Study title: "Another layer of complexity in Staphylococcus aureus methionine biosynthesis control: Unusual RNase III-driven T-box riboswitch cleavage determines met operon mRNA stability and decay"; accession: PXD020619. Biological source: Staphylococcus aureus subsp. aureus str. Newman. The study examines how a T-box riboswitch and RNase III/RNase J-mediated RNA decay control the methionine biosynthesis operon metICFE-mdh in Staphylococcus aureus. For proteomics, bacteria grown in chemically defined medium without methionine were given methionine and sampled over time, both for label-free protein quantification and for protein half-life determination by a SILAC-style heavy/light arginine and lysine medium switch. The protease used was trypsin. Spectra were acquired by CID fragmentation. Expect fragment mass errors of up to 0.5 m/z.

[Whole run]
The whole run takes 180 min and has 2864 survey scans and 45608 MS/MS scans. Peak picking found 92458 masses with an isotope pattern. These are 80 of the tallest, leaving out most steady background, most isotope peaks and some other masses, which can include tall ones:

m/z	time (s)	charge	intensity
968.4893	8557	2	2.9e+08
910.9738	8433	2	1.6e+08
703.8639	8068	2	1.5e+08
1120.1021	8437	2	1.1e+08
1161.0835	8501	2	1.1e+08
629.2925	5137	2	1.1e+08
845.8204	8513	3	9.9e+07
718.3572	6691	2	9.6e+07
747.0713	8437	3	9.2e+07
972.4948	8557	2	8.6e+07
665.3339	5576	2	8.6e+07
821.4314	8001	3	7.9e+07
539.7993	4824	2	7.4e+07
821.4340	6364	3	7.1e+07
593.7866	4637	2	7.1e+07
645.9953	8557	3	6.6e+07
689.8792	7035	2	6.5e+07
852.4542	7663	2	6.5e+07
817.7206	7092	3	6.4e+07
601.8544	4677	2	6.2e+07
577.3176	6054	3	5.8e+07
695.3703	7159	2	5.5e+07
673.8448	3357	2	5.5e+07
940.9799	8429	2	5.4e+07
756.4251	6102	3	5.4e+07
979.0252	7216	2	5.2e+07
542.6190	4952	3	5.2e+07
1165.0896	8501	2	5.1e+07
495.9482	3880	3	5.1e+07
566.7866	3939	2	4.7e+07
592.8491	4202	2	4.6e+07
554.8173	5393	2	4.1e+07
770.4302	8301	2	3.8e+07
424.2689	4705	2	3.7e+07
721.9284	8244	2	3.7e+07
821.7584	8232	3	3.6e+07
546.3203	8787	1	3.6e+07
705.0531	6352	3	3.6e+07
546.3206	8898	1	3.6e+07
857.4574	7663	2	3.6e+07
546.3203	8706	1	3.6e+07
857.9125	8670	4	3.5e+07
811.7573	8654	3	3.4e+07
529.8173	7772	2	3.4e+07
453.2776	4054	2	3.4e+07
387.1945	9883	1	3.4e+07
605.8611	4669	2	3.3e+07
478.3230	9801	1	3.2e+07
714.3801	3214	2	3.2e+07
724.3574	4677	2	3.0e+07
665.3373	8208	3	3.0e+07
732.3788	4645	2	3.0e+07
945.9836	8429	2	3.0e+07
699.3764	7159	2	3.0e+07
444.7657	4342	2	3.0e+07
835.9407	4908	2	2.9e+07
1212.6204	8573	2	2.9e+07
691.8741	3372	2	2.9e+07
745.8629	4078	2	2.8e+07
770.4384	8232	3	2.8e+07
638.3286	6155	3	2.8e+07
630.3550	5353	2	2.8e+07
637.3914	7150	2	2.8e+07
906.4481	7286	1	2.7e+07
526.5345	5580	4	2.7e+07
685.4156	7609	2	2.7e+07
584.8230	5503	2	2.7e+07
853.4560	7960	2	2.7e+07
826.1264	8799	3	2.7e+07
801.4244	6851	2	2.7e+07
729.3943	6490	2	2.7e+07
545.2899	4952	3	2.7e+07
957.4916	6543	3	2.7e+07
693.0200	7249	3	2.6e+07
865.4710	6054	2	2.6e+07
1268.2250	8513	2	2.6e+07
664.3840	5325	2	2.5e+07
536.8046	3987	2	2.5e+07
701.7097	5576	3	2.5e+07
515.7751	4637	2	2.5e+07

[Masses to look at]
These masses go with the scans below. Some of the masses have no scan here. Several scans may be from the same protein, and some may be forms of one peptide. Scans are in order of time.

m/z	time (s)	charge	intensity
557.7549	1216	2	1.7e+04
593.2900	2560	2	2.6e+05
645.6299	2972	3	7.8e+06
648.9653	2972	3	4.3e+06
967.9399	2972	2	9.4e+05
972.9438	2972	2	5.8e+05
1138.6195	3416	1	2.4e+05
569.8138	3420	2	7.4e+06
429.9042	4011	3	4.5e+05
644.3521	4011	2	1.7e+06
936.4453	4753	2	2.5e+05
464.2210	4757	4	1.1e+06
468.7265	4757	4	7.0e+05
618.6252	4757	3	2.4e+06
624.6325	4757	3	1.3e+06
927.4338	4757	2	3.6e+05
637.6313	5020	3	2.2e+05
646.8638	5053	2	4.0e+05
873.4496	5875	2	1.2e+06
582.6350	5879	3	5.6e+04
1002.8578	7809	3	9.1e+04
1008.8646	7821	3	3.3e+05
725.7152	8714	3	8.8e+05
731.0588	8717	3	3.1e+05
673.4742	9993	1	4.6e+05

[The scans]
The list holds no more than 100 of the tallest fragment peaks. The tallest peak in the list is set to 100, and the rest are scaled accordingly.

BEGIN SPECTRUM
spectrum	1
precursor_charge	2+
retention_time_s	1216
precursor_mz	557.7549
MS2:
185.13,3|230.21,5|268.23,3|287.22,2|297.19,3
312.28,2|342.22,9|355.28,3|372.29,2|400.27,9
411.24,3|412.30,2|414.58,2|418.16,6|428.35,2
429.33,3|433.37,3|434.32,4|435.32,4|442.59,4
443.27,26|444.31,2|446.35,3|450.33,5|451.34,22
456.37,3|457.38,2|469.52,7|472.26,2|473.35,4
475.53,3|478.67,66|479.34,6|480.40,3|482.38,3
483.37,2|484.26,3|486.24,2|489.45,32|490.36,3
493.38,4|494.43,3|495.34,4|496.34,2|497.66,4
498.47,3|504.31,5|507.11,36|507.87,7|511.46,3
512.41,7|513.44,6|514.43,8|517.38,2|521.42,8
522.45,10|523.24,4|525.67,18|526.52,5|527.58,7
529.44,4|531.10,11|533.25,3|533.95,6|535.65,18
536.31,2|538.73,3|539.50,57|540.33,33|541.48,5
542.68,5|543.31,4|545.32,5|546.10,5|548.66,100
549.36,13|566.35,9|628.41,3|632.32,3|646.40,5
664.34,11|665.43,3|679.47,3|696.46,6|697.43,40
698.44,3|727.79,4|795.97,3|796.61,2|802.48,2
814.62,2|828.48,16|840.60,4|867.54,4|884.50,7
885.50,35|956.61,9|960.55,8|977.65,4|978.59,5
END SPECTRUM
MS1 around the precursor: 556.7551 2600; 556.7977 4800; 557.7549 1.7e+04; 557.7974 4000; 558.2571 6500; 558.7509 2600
Hits:
* TGAGMMDC[Carbamidomethyl]K[Label:13C(6)15N(2)]K[Label:13C(6)15N(2)]	99%
Identified fragments: y3 at 451.34; y4 at 566.35; y5 at 697.43; y6 at 828.48; y7 at 885.50; y7^2 at 443.27; y8 at 956.61; y8^2 at 478.67; y9^2 at 507.11; b3 at 230.21; b4 at 287.22; b7 at 664.34; b9 at 960.55; y3-18 at 433.37; b5-18 at 400.27; b7-18 at 646.40; parent-18^2 at 548.66; b7+i at 665.43; y5+i at 698.44

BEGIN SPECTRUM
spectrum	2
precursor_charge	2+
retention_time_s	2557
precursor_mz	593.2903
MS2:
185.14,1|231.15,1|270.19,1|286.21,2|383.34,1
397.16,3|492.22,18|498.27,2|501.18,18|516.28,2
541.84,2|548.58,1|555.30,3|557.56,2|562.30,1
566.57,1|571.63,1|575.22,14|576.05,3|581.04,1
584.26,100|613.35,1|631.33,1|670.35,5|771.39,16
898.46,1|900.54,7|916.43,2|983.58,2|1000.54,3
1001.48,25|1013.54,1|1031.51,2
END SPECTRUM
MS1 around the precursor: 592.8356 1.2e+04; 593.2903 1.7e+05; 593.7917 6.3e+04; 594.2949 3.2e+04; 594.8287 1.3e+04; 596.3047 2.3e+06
Hits:
* ALTETDGDIDK[Label:13C(6)15N(2)]	99%
Identified fragments: y2 at 270.19; y5 at 555.30; y7 at 771.39; y8 at 900.54; y9 at 1001.48; y9^2 at 501.18; b3 at 286.21; b5 at 516.28; b6 at 631.33; b9 at 916.43; b10 at 1031.51; y9-18^2 at 492.22; b4-18 at 397.16; b6-18 at 613.35; b9-18 at 898.46; parent-18^2 at 584.26

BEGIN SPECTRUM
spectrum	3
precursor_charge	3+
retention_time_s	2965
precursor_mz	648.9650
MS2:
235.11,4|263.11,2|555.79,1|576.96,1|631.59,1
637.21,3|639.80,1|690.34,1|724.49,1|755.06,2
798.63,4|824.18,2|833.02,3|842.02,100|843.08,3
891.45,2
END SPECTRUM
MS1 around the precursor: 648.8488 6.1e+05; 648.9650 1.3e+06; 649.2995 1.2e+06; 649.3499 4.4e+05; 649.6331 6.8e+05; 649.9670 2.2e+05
Hits:
* YVSSEQVSEEEINHER[Label:13C(6)15N(4)]	90%
Identified fragments: y12^2 at 755.06; y13^2 at 798.63; y14^2 at 842.02; y15^2 at 891.45; b2 at 263.11; y14-18^2 at 833.02; a2 at 235.11

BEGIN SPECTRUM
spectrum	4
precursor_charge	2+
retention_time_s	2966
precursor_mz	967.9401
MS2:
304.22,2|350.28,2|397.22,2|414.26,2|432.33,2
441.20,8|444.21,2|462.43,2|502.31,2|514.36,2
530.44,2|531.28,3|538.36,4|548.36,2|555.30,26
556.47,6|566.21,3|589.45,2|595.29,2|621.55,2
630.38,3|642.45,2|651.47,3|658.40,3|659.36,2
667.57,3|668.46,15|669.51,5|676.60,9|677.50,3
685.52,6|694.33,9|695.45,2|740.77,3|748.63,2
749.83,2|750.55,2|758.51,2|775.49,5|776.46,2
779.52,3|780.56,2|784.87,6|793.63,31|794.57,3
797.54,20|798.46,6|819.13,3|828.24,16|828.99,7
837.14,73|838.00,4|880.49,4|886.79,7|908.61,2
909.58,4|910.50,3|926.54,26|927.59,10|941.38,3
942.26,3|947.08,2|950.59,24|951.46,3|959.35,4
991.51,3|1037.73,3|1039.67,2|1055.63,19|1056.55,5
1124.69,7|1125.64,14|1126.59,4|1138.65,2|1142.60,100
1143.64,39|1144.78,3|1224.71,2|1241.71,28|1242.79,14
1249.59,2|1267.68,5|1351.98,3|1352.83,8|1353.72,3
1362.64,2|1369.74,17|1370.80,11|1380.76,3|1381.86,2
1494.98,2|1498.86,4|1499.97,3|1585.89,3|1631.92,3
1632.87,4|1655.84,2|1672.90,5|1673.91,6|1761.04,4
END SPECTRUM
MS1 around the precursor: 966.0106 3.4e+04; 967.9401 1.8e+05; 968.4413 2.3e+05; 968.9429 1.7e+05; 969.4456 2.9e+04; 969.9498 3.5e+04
Hits:
* YVSSEQVSEEEINHER	99%
Identified fragments: y2 at 304.22; y3 at 441.20; y4 at 555.30; y5 at 668.46; y6 at 797.54; y7 at 926.54; y8 at 1055.63; y9 at 1142.60; y10 at 1241.71; y10^2 at 621.55; y11 at 1369.74; y11^2 at 685.52; y12 at 1498.86; y13 at 1585.89; y14 at 1672.90; y14^2 at 837.14; b3 at 350.28; b5 at 566.21; b6 at 694.33; b8 at 880.49; b10 at 1138.65; b11 at 1267.68; b12 at 1380.76; b14 at 1631.92; b15 at 1761.04; y5-17 at 651.47; y6-18 at 779.52; y7-18 at 908.61; y7-17 at 909.58; y9-18 at 1124.69; y9-17 at 1125.64; y14-18^2 at 828.24; b5-18 at 548.36; b7-18 at 775.49; b9-18 at 991.51; b11-18 at 1249.59; b12-18 at 1362.64; y11-18^2 or b6-18 at 676.60; y13^2 or b7 at 793.63; y4+i at 556.47; y5+i at 669.51; b6+i at 695.45; y6+i at 798.46; y7+i at 927.59; y8+i at 1056.55; y9-17+i at 1126.59; y9+i at 1143.64; y10+i at 1242.79; y11+i at 1370.80; b12+i at 1381.86; y12+i at 1499.97; b14+i at 1632.87; y14+i at 1673.91

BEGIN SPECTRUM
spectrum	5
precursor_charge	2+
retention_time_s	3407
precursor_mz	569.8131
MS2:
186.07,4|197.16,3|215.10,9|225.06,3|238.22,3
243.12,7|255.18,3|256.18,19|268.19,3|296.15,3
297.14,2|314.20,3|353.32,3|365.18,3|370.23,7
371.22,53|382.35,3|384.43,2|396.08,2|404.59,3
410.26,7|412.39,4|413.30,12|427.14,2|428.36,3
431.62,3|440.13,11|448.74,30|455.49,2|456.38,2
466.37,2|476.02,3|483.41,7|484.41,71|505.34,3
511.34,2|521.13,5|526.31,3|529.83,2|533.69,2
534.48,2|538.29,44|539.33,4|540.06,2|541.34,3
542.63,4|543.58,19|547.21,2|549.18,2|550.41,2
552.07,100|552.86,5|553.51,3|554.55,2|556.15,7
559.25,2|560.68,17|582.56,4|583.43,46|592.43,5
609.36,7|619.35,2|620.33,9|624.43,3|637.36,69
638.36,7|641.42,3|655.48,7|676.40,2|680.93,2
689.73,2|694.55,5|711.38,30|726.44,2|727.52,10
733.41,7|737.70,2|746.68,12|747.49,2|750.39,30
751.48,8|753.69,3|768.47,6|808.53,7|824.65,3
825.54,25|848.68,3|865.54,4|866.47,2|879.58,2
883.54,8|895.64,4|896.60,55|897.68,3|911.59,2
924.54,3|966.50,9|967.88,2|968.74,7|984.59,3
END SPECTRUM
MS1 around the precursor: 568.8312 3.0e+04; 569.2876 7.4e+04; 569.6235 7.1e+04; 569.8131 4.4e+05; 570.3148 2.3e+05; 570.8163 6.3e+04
Hits:
* EIANQVLDTK[Label:13C(6)15N(2)]	99%
Identified fragments: y2 at 256.18; y3 at 371.22; y4 at 484.41; y5 at 583.43; y6 at 711.38; y7 at 825.54; y7^2 at 413.30; y8 at 896.60; y8^2 at 448.74; b2 at 243.12; b3 at 314.20; b4 at 428.36; b6 at 655.48; b7 at 768.47; b8 at 883.54; b9 at 984.59; y2-18 at 238.22; y3-18 at 353.32; y7-17 at 808.53; y8-17 at 879.58; b3-18 at 296.15; b4-18 at 410.26; b5-18 at 538.29; b6-18 at 637.36; b7-18 at 750.39; b8-18 at 865.54; b9-18 at 966.50; a2 at 215.10; parent-18^2 at 560.68; y8+i at 897.68

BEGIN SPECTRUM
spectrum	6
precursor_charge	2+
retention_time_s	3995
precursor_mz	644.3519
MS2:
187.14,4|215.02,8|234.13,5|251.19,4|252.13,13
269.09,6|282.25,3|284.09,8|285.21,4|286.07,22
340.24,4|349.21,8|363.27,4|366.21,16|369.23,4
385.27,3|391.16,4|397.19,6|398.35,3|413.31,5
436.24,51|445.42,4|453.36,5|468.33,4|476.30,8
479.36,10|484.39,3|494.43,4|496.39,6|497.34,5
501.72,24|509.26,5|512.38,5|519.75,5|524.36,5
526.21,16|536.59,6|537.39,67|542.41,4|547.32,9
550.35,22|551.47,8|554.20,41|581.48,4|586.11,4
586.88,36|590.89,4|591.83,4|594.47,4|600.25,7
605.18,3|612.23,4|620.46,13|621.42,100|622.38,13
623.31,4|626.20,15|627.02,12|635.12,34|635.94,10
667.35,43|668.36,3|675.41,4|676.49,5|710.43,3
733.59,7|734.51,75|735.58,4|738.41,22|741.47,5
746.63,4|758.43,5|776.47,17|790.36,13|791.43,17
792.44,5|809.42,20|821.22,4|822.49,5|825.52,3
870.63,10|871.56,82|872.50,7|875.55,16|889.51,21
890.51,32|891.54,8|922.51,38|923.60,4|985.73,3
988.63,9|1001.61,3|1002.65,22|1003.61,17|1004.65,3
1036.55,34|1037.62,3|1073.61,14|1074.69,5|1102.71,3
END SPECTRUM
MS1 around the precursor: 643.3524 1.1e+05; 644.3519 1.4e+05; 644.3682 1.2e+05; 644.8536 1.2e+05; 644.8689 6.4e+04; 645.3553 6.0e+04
Hits:
* DVAMHIAAINPK[Label:13C(6)15N(2)]	99%
Identified fragments: y2 at 252.13; y3 at 366.21; y4 at 479.36; y5 at 550.35; y6 at 621.42; y7 at 734.51; y8 at 871.56; y8^2 at 436.24; y9 at 1002.65; y9^2 at 501.72; y10 at 1073.61; y10^2 at 537.39; y11^2 at 586.88; b3 at 286.07; b5 at 554.20; b6 at 667.35; b7 at 738.41; b8 at 809.42; b9 at 922.51; b10 at 1036.55; y3-17 at 349.21; b8-18 at 791.43; a2 at 187.14; a5 at 526.21; a7 at 710.43; parent-18^2 at 635.12; y5+i at 551.47; y6+i at 622.38; b6+i at 668.36; y7+i at 735.58; b8-18+i at 792.44; y8+i at 872.50; b9+i at 923.60; y9+i at 1003.61; b10+i at 1037.62; y10+i at 1074.69

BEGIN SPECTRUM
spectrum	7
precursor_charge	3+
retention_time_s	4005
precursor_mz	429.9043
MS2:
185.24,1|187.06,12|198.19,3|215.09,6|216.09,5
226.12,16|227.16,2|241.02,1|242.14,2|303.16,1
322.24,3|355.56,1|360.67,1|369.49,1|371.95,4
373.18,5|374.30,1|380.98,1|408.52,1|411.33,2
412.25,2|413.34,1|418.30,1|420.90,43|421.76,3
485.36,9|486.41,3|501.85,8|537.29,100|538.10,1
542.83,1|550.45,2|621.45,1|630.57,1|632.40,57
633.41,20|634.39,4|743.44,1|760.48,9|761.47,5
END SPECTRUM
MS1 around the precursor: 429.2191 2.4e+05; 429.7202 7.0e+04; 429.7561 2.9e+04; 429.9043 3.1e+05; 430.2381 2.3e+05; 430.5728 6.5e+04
Hits: unknown

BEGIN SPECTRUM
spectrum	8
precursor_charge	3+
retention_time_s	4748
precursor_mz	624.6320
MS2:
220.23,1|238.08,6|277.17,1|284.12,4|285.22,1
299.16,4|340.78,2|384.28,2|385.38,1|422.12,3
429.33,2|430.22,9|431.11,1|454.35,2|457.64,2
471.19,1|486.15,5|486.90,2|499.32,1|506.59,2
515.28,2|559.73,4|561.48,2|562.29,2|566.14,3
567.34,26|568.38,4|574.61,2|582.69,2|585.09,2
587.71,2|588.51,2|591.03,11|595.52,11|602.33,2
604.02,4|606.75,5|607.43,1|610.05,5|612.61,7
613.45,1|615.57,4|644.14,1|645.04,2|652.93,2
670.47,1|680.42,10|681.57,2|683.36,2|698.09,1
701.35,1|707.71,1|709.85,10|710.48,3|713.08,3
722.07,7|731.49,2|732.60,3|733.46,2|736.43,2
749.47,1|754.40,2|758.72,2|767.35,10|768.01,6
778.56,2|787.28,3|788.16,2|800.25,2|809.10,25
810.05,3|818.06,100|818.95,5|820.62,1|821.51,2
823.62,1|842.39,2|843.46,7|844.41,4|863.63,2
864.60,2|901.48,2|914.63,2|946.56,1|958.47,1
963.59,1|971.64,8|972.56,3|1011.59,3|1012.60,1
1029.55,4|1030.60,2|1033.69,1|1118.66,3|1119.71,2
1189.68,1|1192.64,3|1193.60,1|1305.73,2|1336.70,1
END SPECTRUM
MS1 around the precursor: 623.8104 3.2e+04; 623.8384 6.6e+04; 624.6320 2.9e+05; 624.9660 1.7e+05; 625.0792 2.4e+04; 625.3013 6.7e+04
Hits:
* TK[Label:13C(6)15N(2)]TDNDAFGAYLHMGGR[Label:13C(6)15N(4)]	99%
Identified fragments: y3 at 299.16; y4 at 430.22; y5 at 567.34; y6 at 680.42; y6^2 at 340.78; y7 at 843.46; y8 at 914.63; y9 at 971.64; y10 at 1118.66; y10^2 at 559.73; y11^2 at 595.52; y13^2 at 709.85; y14^2 at 767.35; y15^2 at 818.06; y16^3 at 591.03; b2 at 238.08; b5 at 568.38; b10 at 1029.55; b10^2 at 515.28; b11 at 1192.64; b12 at 1305.73; b13^2 at 722.07; y15-18^2 at 809.10; b10-18 at 1011.59; y4+i at 431.11; y6+i at 681.57; y9+i at 972.56; b10-18+i at 1012.60; b10+i at 1030.60; y10+i at 1119.71; b11+i at 1193.60

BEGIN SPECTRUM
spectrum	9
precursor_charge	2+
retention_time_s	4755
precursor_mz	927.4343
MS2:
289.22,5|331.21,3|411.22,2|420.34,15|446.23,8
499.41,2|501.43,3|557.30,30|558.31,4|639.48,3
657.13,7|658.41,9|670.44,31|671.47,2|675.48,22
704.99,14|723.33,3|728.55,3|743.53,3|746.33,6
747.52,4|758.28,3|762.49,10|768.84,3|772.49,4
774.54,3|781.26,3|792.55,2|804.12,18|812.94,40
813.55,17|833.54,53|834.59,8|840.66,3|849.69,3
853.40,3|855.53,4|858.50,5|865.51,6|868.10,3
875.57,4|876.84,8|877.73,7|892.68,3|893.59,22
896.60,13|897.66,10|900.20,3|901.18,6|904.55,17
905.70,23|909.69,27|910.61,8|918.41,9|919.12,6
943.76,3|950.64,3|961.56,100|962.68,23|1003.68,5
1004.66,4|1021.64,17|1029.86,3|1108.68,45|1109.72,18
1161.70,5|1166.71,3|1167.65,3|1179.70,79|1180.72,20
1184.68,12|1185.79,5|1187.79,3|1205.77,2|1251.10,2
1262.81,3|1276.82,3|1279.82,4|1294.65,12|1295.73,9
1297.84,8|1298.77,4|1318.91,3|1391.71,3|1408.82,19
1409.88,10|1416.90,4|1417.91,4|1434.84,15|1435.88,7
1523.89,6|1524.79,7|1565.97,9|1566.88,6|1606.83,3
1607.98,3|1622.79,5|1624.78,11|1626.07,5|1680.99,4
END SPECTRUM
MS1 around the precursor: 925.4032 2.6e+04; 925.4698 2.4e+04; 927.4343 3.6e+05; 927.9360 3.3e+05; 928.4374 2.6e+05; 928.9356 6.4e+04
Hits:
* TKTDNDAFGAYLHMGGR	99%
Identified fragments: y3 at 289.22; y4 at 420.34; y5 at 557.30; y6 at 670.44; y7 at 833.54; y8 at 904.55; y9 at 961.56; y10 at 1108.68; y11 at 1179.70; y12 at 1294.65; y13 at 1408.82; y13^2 at 704.99; y14 at 1523.89; y14^2 at 762.49; y15 at 1624.78; y15^2 at 812.94; b3 at 331.21; b4 at 446.23; b6 at 675.48; b7 at 746.33; b8 at 893.59; b9 at 950.64; b10 at 1021.64; b11 at 1184.68; b12 at 1297.84; b13 at 1434.84; b14 at 1565.97; b15 at 1622.79; y11-18 at 1161.70; y12-18 at 1276.82; y13-17 at 1391.71; y15-18 at 1606.83; y15-18^2 at 804.12; b6-17 at 658.41; b7-18 at 728.55; b8-18 at 875.57; b11-18 at 1166.71; b12-18 at 1279.82; a8 at 865.51; parent-18^2 at 918.41; y5+i at 558.31; y6+i at 671.47; b7+i at 747.52; y7+i at 834.59; y9+i at 962.68; y10+i at 1109.72; y11+i at 1180.72; b11+i at 1185.79; y12+i at 1295.73; b12+i at 1298.77; y13+i at 1409.88; b13+i at 1435.88; y14+i at 1524.79; b14+i at 1566.88; y15-18+i at 1607.98

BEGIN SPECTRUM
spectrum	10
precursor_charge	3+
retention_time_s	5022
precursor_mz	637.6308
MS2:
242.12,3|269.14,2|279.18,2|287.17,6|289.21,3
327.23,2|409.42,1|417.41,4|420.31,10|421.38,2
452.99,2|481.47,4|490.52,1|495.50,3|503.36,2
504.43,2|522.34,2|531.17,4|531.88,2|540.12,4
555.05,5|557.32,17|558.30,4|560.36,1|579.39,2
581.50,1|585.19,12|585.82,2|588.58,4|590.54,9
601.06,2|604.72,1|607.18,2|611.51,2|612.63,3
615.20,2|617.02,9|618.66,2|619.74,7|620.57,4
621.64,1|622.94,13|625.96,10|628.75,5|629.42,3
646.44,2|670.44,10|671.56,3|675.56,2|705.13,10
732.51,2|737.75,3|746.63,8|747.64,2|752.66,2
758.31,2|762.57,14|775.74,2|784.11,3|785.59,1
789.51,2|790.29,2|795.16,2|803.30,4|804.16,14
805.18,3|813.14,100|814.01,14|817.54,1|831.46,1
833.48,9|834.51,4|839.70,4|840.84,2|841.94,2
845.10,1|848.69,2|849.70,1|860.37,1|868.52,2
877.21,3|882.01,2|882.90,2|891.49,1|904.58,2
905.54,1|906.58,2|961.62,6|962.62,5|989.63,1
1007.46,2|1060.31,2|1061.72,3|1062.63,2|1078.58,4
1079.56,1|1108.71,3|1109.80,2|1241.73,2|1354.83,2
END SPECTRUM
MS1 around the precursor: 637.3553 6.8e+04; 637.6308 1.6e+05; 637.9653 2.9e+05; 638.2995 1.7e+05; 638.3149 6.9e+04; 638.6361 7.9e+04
Compared with scan 9, this peptide measures about 57.02 Da heavier. The peaks in common include scan 9's y5, y6, y7, y9, y10, y13^2, y14^2 and y15^2. Moved by the same mass: that scan's b9 to 1007.46, b10 to 1078.58.
Hits:
* [Carbamidomethyl]-TKTDNDAFGAYLHMGGR	60%
* TK[Carbamidomethyl]TDNDAFGAYLHMGGR	10%
Identified fragments under the best match: y3 at 289.21; y4 at 420.31; y5 at 557.32; y5^2 at 279.18; y6 at 670.44; y7 at 833.48; y7^2 at 417.41; y9 at 961.62; y9^2 at 481.47; y10 at 1108.71; y11^2 at 590.54; y13^2 at 705.13; y14^2 at 762.57; y15^2 at 813.14; y16^2 at 877.21; y16^3 at 585.19; b2 at 287.17; b9 at 1007.46; b9^2 at 504.43; b10 at 1078.58; b13^2 at 746.63; y15-18^2 at 804.16; y4+i at 421.38; y5+i at 558.30; y6+i at 671.56; y7+i at 834.51; y9+i at 962.62; b10+i at 1079.56; y10+i at 1109.80

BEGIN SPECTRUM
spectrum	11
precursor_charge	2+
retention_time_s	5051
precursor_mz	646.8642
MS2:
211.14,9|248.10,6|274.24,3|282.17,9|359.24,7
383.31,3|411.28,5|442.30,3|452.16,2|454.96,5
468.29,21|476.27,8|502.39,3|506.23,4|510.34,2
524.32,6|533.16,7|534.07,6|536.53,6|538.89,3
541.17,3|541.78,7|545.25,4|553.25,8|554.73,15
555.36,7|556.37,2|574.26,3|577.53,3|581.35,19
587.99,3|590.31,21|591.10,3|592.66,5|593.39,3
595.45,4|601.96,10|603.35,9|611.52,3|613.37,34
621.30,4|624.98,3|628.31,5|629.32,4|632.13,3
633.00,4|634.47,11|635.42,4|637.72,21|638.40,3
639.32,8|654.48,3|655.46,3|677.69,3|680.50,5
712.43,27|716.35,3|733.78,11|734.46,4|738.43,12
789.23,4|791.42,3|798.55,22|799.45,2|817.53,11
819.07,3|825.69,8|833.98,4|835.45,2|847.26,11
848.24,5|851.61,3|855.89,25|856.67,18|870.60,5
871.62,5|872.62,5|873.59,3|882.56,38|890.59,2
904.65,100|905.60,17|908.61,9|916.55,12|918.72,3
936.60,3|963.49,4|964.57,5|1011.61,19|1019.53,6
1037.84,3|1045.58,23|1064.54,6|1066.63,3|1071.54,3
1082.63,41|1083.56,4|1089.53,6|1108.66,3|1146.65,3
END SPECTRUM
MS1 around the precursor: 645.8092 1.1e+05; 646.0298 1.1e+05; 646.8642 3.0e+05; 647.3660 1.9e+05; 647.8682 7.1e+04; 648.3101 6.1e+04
Hits:
* [Delta:H(2)C(2)]-IAAEGLVHVETK	80%
Identified fragments: y2 at 248.10; y4 at 476.27; y5 at 613.37; y6 at 712.43; y8 at 882.56; y9 at 1011.61; y10 at 1082.63; b2 at 211.14; b3 at 282.17; b4 at 411.28; b5 at 468.29; b6 at 581.35; b7 at 680.50; b8 at 817.53; b9 at 916.55; b10 at 1045.58; b11 at 1146.65; y3-18 at 359.24; a4 at 383.31; parent-18^2 at 637.72; y10+i at 1083.56

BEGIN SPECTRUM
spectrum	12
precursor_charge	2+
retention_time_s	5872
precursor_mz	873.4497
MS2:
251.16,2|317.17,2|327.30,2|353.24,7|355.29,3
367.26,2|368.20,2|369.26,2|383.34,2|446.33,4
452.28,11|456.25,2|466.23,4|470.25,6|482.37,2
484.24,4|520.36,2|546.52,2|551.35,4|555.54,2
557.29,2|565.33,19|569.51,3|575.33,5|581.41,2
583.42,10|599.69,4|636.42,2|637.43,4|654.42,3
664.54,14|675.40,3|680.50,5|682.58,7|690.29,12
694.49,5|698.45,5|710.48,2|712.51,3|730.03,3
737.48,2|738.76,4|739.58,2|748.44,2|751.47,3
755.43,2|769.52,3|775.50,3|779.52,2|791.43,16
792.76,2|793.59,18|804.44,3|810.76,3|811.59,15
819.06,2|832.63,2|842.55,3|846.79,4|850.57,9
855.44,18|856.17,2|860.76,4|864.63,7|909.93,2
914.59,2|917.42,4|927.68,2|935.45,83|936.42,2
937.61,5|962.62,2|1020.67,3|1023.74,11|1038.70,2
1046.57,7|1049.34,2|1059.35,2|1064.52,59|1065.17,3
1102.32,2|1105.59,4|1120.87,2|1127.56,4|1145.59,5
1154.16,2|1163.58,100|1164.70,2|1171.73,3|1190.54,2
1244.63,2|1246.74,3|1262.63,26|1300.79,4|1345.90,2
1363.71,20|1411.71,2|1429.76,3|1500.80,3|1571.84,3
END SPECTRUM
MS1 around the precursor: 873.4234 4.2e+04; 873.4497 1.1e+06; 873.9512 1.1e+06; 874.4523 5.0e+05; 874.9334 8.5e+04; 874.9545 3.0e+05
Hits:
* IGVLTVVEGSTDEEAAR	99%
Identified fragments: y3 at 317.17; y4 at 446.33; y5 at 575.33; y6 at 690.29; y7 at 791.43; y9 at 935.45; y10 at 1064.52; y11 at 1163.58; y12 at 1262.63; y13 at 1363.71; b4 at 383.34; b5 at 484.24; b6 at 583.42; b8 at 811.59; b12 at 1171.73; b13 at 1300.79; b14 at 1429.76; b15 at 1500.80; b16 at 1571.84; y5-18 at 557.29; y9-18 at 917.42; y10-18 at 1046.57; y11-18 at 1145.59; y12-18 at 1244.63; b6-18 at 565.33; b7-18 at 664.54; b8-18 at 793.59; b9-18 at 850.57; b10-18 at 937.61; b11-18 at 1038.70; b14-18 at 1411.71; a4 at 355.29; a7 at 654.42; parent-18^2 at 864.63; y9+i at 936.42; y11+i at 1164.70

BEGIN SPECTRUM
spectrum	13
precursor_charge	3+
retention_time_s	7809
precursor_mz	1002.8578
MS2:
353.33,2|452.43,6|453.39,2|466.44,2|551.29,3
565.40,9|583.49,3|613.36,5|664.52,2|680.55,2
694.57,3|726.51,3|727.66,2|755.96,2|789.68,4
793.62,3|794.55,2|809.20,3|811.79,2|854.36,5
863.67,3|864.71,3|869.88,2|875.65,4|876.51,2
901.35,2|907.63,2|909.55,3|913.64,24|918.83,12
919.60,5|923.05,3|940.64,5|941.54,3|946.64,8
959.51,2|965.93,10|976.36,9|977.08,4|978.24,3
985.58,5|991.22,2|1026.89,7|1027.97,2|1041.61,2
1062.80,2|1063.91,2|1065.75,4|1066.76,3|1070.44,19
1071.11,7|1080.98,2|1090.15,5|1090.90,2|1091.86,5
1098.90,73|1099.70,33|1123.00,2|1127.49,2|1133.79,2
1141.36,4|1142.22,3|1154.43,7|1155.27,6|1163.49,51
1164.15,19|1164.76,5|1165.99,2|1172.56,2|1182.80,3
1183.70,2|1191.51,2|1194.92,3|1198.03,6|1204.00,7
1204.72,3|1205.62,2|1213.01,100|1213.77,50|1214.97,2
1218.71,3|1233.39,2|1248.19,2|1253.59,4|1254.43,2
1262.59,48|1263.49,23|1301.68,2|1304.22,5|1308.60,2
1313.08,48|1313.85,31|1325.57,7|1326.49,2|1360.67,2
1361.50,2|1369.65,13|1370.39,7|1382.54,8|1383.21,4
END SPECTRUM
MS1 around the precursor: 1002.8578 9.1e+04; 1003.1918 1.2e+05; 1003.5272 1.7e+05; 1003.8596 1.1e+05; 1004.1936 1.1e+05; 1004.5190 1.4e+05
Hits:
* IGVLTVVEGSTDEEAARDVAMHIAAINPK	99%
Identified fragments: y6 at 613.36; y7 at 726.51; y11 at 1164.76; y17^2 at 918.83; y18^2 at 976.36; y20^2 at 1070.44; y21^2 at 1098.90; y22^2 at 1163.49; y23^2 at 1213.01; y24^2 at 1262.59; y25^2 at 1313.08; y26^2 at 1369.65; y27^3 at 946.64; b6 at 583.49; b6-18 at 565.40; y7+i at 727.66

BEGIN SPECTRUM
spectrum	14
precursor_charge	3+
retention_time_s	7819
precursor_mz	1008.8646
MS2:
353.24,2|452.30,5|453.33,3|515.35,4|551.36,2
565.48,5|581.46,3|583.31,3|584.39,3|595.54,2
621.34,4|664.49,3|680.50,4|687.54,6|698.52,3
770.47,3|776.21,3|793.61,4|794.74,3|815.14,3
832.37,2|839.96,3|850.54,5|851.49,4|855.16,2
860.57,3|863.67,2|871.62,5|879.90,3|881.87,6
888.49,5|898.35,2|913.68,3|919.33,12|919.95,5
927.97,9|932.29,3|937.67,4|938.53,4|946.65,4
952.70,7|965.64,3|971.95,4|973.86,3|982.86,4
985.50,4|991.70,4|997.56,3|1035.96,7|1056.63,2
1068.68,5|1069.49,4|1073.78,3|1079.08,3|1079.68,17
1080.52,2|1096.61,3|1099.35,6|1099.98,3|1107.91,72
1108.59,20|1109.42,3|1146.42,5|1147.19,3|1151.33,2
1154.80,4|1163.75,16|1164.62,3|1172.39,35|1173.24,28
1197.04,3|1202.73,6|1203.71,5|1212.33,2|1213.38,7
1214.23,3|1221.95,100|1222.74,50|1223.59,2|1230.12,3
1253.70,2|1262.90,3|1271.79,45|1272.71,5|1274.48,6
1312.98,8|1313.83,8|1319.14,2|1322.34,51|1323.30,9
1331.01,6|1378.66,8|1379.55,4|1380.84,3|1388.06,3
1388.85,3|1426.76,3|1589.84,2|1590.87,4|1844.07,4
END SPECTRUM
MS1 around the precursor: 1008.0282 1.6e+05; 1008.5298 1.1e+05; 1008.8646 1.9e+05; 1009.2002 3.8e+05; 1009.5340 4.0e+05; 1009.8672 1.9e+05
Against scan 13, this peptide measures about 18.02 Da heavier. The peaks in common include scan 13's b6. Moved by the same mass, divided by the ion's charge: scan 13's y17^2 to 927.97, y20^2 to 1079.08, y21^2 to 1107.91, y22^2 to 1172.39, y23^2 to 1221.95.
Hits:
* IGVLTVVEGSTDEEAAR[Label:13C(6)15N(4)]DVAMHIAAINPK[Label:13C(6)15N(2)]	90%
Identified fragments: y6 at 621.34; y8 at 871.62; y17^2 at 927.97; y20^2 at 1079.08; y21^2 at 1107.91; y22^2 at 1172.39; y23^2 at 1221.95; b6 at 583.31; b23^2 at 1202.73; b7-18 at 664.49; b9-18 at 850.54; y26^3 or b27-18^3 at 919.33; y25-18^2 or y25-17^2 at 1312.98; b9-18+i at 851.49

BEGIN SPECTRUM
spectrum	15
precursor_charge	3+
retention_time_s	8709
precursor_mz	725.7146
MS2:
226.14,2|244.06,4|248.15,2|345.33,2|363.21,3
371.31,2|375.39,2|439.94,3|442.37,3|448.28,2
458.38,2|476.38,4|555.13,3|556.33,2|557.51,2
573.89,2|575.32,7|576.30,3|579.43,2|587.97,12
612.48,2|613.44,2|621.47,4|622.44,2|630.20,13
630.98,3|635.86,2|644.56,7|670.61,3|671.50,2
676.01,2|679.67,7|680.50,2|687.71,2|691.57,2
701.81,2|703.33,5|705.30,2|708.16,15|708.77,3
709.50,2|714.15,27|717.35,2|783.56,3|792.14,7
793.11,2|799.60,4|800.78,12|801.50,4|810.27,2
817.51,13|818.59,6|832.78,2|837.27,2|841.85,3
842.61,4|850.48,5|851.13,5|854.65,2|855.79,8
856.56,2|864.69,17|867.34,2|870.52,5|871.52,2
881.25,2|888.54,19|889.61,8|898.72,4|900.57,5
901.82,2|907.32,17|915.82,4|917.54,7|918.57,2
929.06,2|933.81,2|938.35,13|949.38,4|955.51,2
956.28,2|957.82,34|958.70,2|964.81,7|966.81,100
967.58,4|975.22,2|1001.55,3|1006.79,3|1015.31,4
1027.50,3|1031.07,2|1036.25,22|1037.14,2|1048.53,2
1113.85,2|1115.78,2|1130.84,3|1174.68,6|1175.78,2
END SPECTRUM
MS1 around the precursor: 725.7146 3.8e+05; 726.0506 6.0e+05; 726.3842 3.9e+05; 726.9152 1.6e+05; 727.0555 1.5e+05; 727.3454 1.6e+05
Hits:
* NEGFQELVKEIANQVLDTK	99%
Identified fragments: y2 at 248.15; y3 at 363.21; y4 at 476.38; y5 at 575.32; y7 at 817.51; y8 at 888.54; y9 at 1001.55; y11^2 at 630.20; y15^2 at 864.69; y16^2 at 938.35; y17^2 at 966.81; b8 at 917.54; b10 at 1174.68; b10^2 at 587.97; b11^2 at 644.56; b15^2 at 850.48; b16^2 at 907.32; y8-18 at 870.52; y17-18^2 at 957.82; y14^2 or b14^2 at 800.78; y8+i at 889.61; b8+i at 918.57; b10+i at 1175.78

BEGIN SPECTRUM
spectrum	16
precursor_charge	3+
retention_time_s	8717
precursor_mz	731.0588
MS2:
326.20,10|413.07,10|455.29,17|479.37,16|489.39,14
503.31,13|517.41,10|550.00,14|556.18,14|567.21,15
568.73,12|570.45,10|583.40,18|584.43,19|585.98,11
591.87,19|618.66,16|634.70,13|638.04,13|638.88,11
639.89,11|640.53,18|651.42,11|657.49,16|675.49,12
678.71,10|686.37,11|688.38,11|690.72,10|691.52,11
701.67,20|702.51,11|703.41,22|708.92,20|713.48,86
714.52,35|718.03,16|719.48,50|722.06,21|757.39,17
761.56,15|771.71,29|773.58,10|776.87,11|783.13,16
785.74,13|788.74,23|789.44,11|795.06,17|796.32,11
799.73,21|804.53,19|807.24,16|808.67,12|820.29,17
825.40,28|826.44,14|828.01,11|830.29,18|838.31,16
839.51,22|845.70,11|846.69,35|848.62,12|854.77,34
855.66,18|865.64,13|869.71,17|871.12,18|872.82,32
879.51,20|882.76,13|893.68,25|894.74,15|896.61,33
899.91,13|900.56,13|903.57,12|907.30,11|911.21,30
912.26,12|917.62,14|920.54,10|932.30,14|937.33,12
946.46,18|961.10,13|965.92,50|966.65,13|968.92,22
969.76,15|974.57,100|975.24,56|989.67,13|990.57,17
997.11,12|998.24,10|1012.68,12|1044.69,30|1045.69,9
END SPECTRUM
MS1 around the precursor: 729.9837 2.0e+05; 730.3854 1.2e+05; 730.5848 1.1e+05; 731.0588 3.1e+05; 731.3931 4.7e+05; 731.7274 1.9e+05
Against scan 15, this peptide measures about 16.03 Da heavier. Shifted by that mass, divided by the ion's charge: scan 15's y11^2 to 638.04, y15^2 to 872.82, y17^2 to 974.57.
Hits:
* NEGFQELVK[Label:13C(6)15N(2)]EIANQVLDTK[Label:13C(6)15N(2)]	99%
Identified fragments: y5 at 583.40; y7 at 825.40; y8 at 896.61; y11^2 at 638.04; y14^2 at 808.67; y15^2 at 872.82; y17^2 at 974.57; b10^2 at 591.87; b15^2 at 854.77; b16^2 at 911.21; y7+i at 826.44

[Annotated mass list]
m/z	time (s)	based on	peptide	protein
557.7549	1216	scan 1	TGAGMMDC[Carbamidomethyl]K[Label:13C(6)15N(2)]K[Label:13C(6)15N(2)]	tsf
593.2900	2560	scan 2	ALTETDGDIDK[Label:13C(6)15N(2)]	tsf
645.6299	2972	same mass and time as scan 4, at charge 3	YVSSEQVSEEEINHER	tsf
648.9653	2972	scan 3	YVSSEQVSEEEINHER[Label:13C(6)15N(4)]	tsf
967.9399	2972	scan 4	YVSSEQVSEEEINHER	tsf
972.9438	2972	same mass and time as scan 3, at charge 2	YVSSEQVSEEEINHER[Label:13C(6)15N(4)]	tsf
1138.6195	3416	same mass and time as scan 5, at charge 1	EIANQVLDTK[Label:13C(6)15N(2)]	tsf
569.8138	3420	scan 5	EIANQVLDTK[Label:13C(6)15N(2)]	tsf
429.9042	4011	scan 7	unassigned	-
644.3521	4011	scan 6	DVAMHIAAINPK[Label:13C(6)15N(2)]	tsf
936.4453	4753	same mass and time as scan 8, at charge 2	TK[Label:13C(6)15N(2)]TDNDAFGAYLHMGGR[Label:13C(6)15N(4)]	tsf
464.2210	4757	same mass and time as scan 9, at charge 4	TKTDNDAFGAYLHMGGR	tsf
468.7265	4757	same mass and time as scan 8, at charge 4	TK[Label:13C(6)15N(2)]TDNDAFGAYLHMGGR[Label:13C(6)15N(4)]	tsf
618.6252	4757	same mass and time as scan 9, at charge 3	TKTDNDAFGAYLHMGGR	tsf
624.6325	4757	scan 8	TK[Label:13C(6)15N(2)]TDNDAFGAYLHMGGR[Label:13C(6)15N(4)]	tsf
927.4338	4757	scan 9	TKTDNDAFGAYLHMGGR	tsf
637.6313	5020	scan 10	[Carbamidomethyl]-TKTDNDAFGAYLHMGGR (uncertain)	tsf, if the peptide is right
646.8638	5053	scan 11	[Delta:H(2)C(2)]-IAAEGLVHVETK (uncertain)	tsf, if the peptide is right
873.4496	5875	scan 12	IGVLTVVEGSTDEEAAR	tsf
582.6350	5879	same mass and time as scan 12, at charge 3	IGVLTVVEGSTDEEAAR	tsf
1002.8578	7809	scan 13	IGVLTVVEGSTDEEAARDVAMHIAAINPK	tsf
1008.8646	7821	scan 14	IGVLTVVEGSTDEEAAR[Label:13C(6)15N(4)]DVAMHIAAINPK[Label:13C(6)15N(2)]	tsf
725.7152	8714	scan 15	NEGFQELVKEIANQVLDTK	a variant or close relative of tsf
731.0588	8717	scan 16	NEGFQELVK[Label:13C(6)15N(2)]EIANQVLDTK[Label:13C(6)15N(2)]	a variant or close relative of tsf
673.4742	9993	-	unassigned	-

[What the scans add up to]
- Scans 1, 2, 3, 4, 5, 6, 8, 9, 12, 13, 14, 15 and 16: 9 peptides of Elongation factor Ts (tsf, A6QGF7) or of its close relatives. Scans 10 and 11 may belong here too.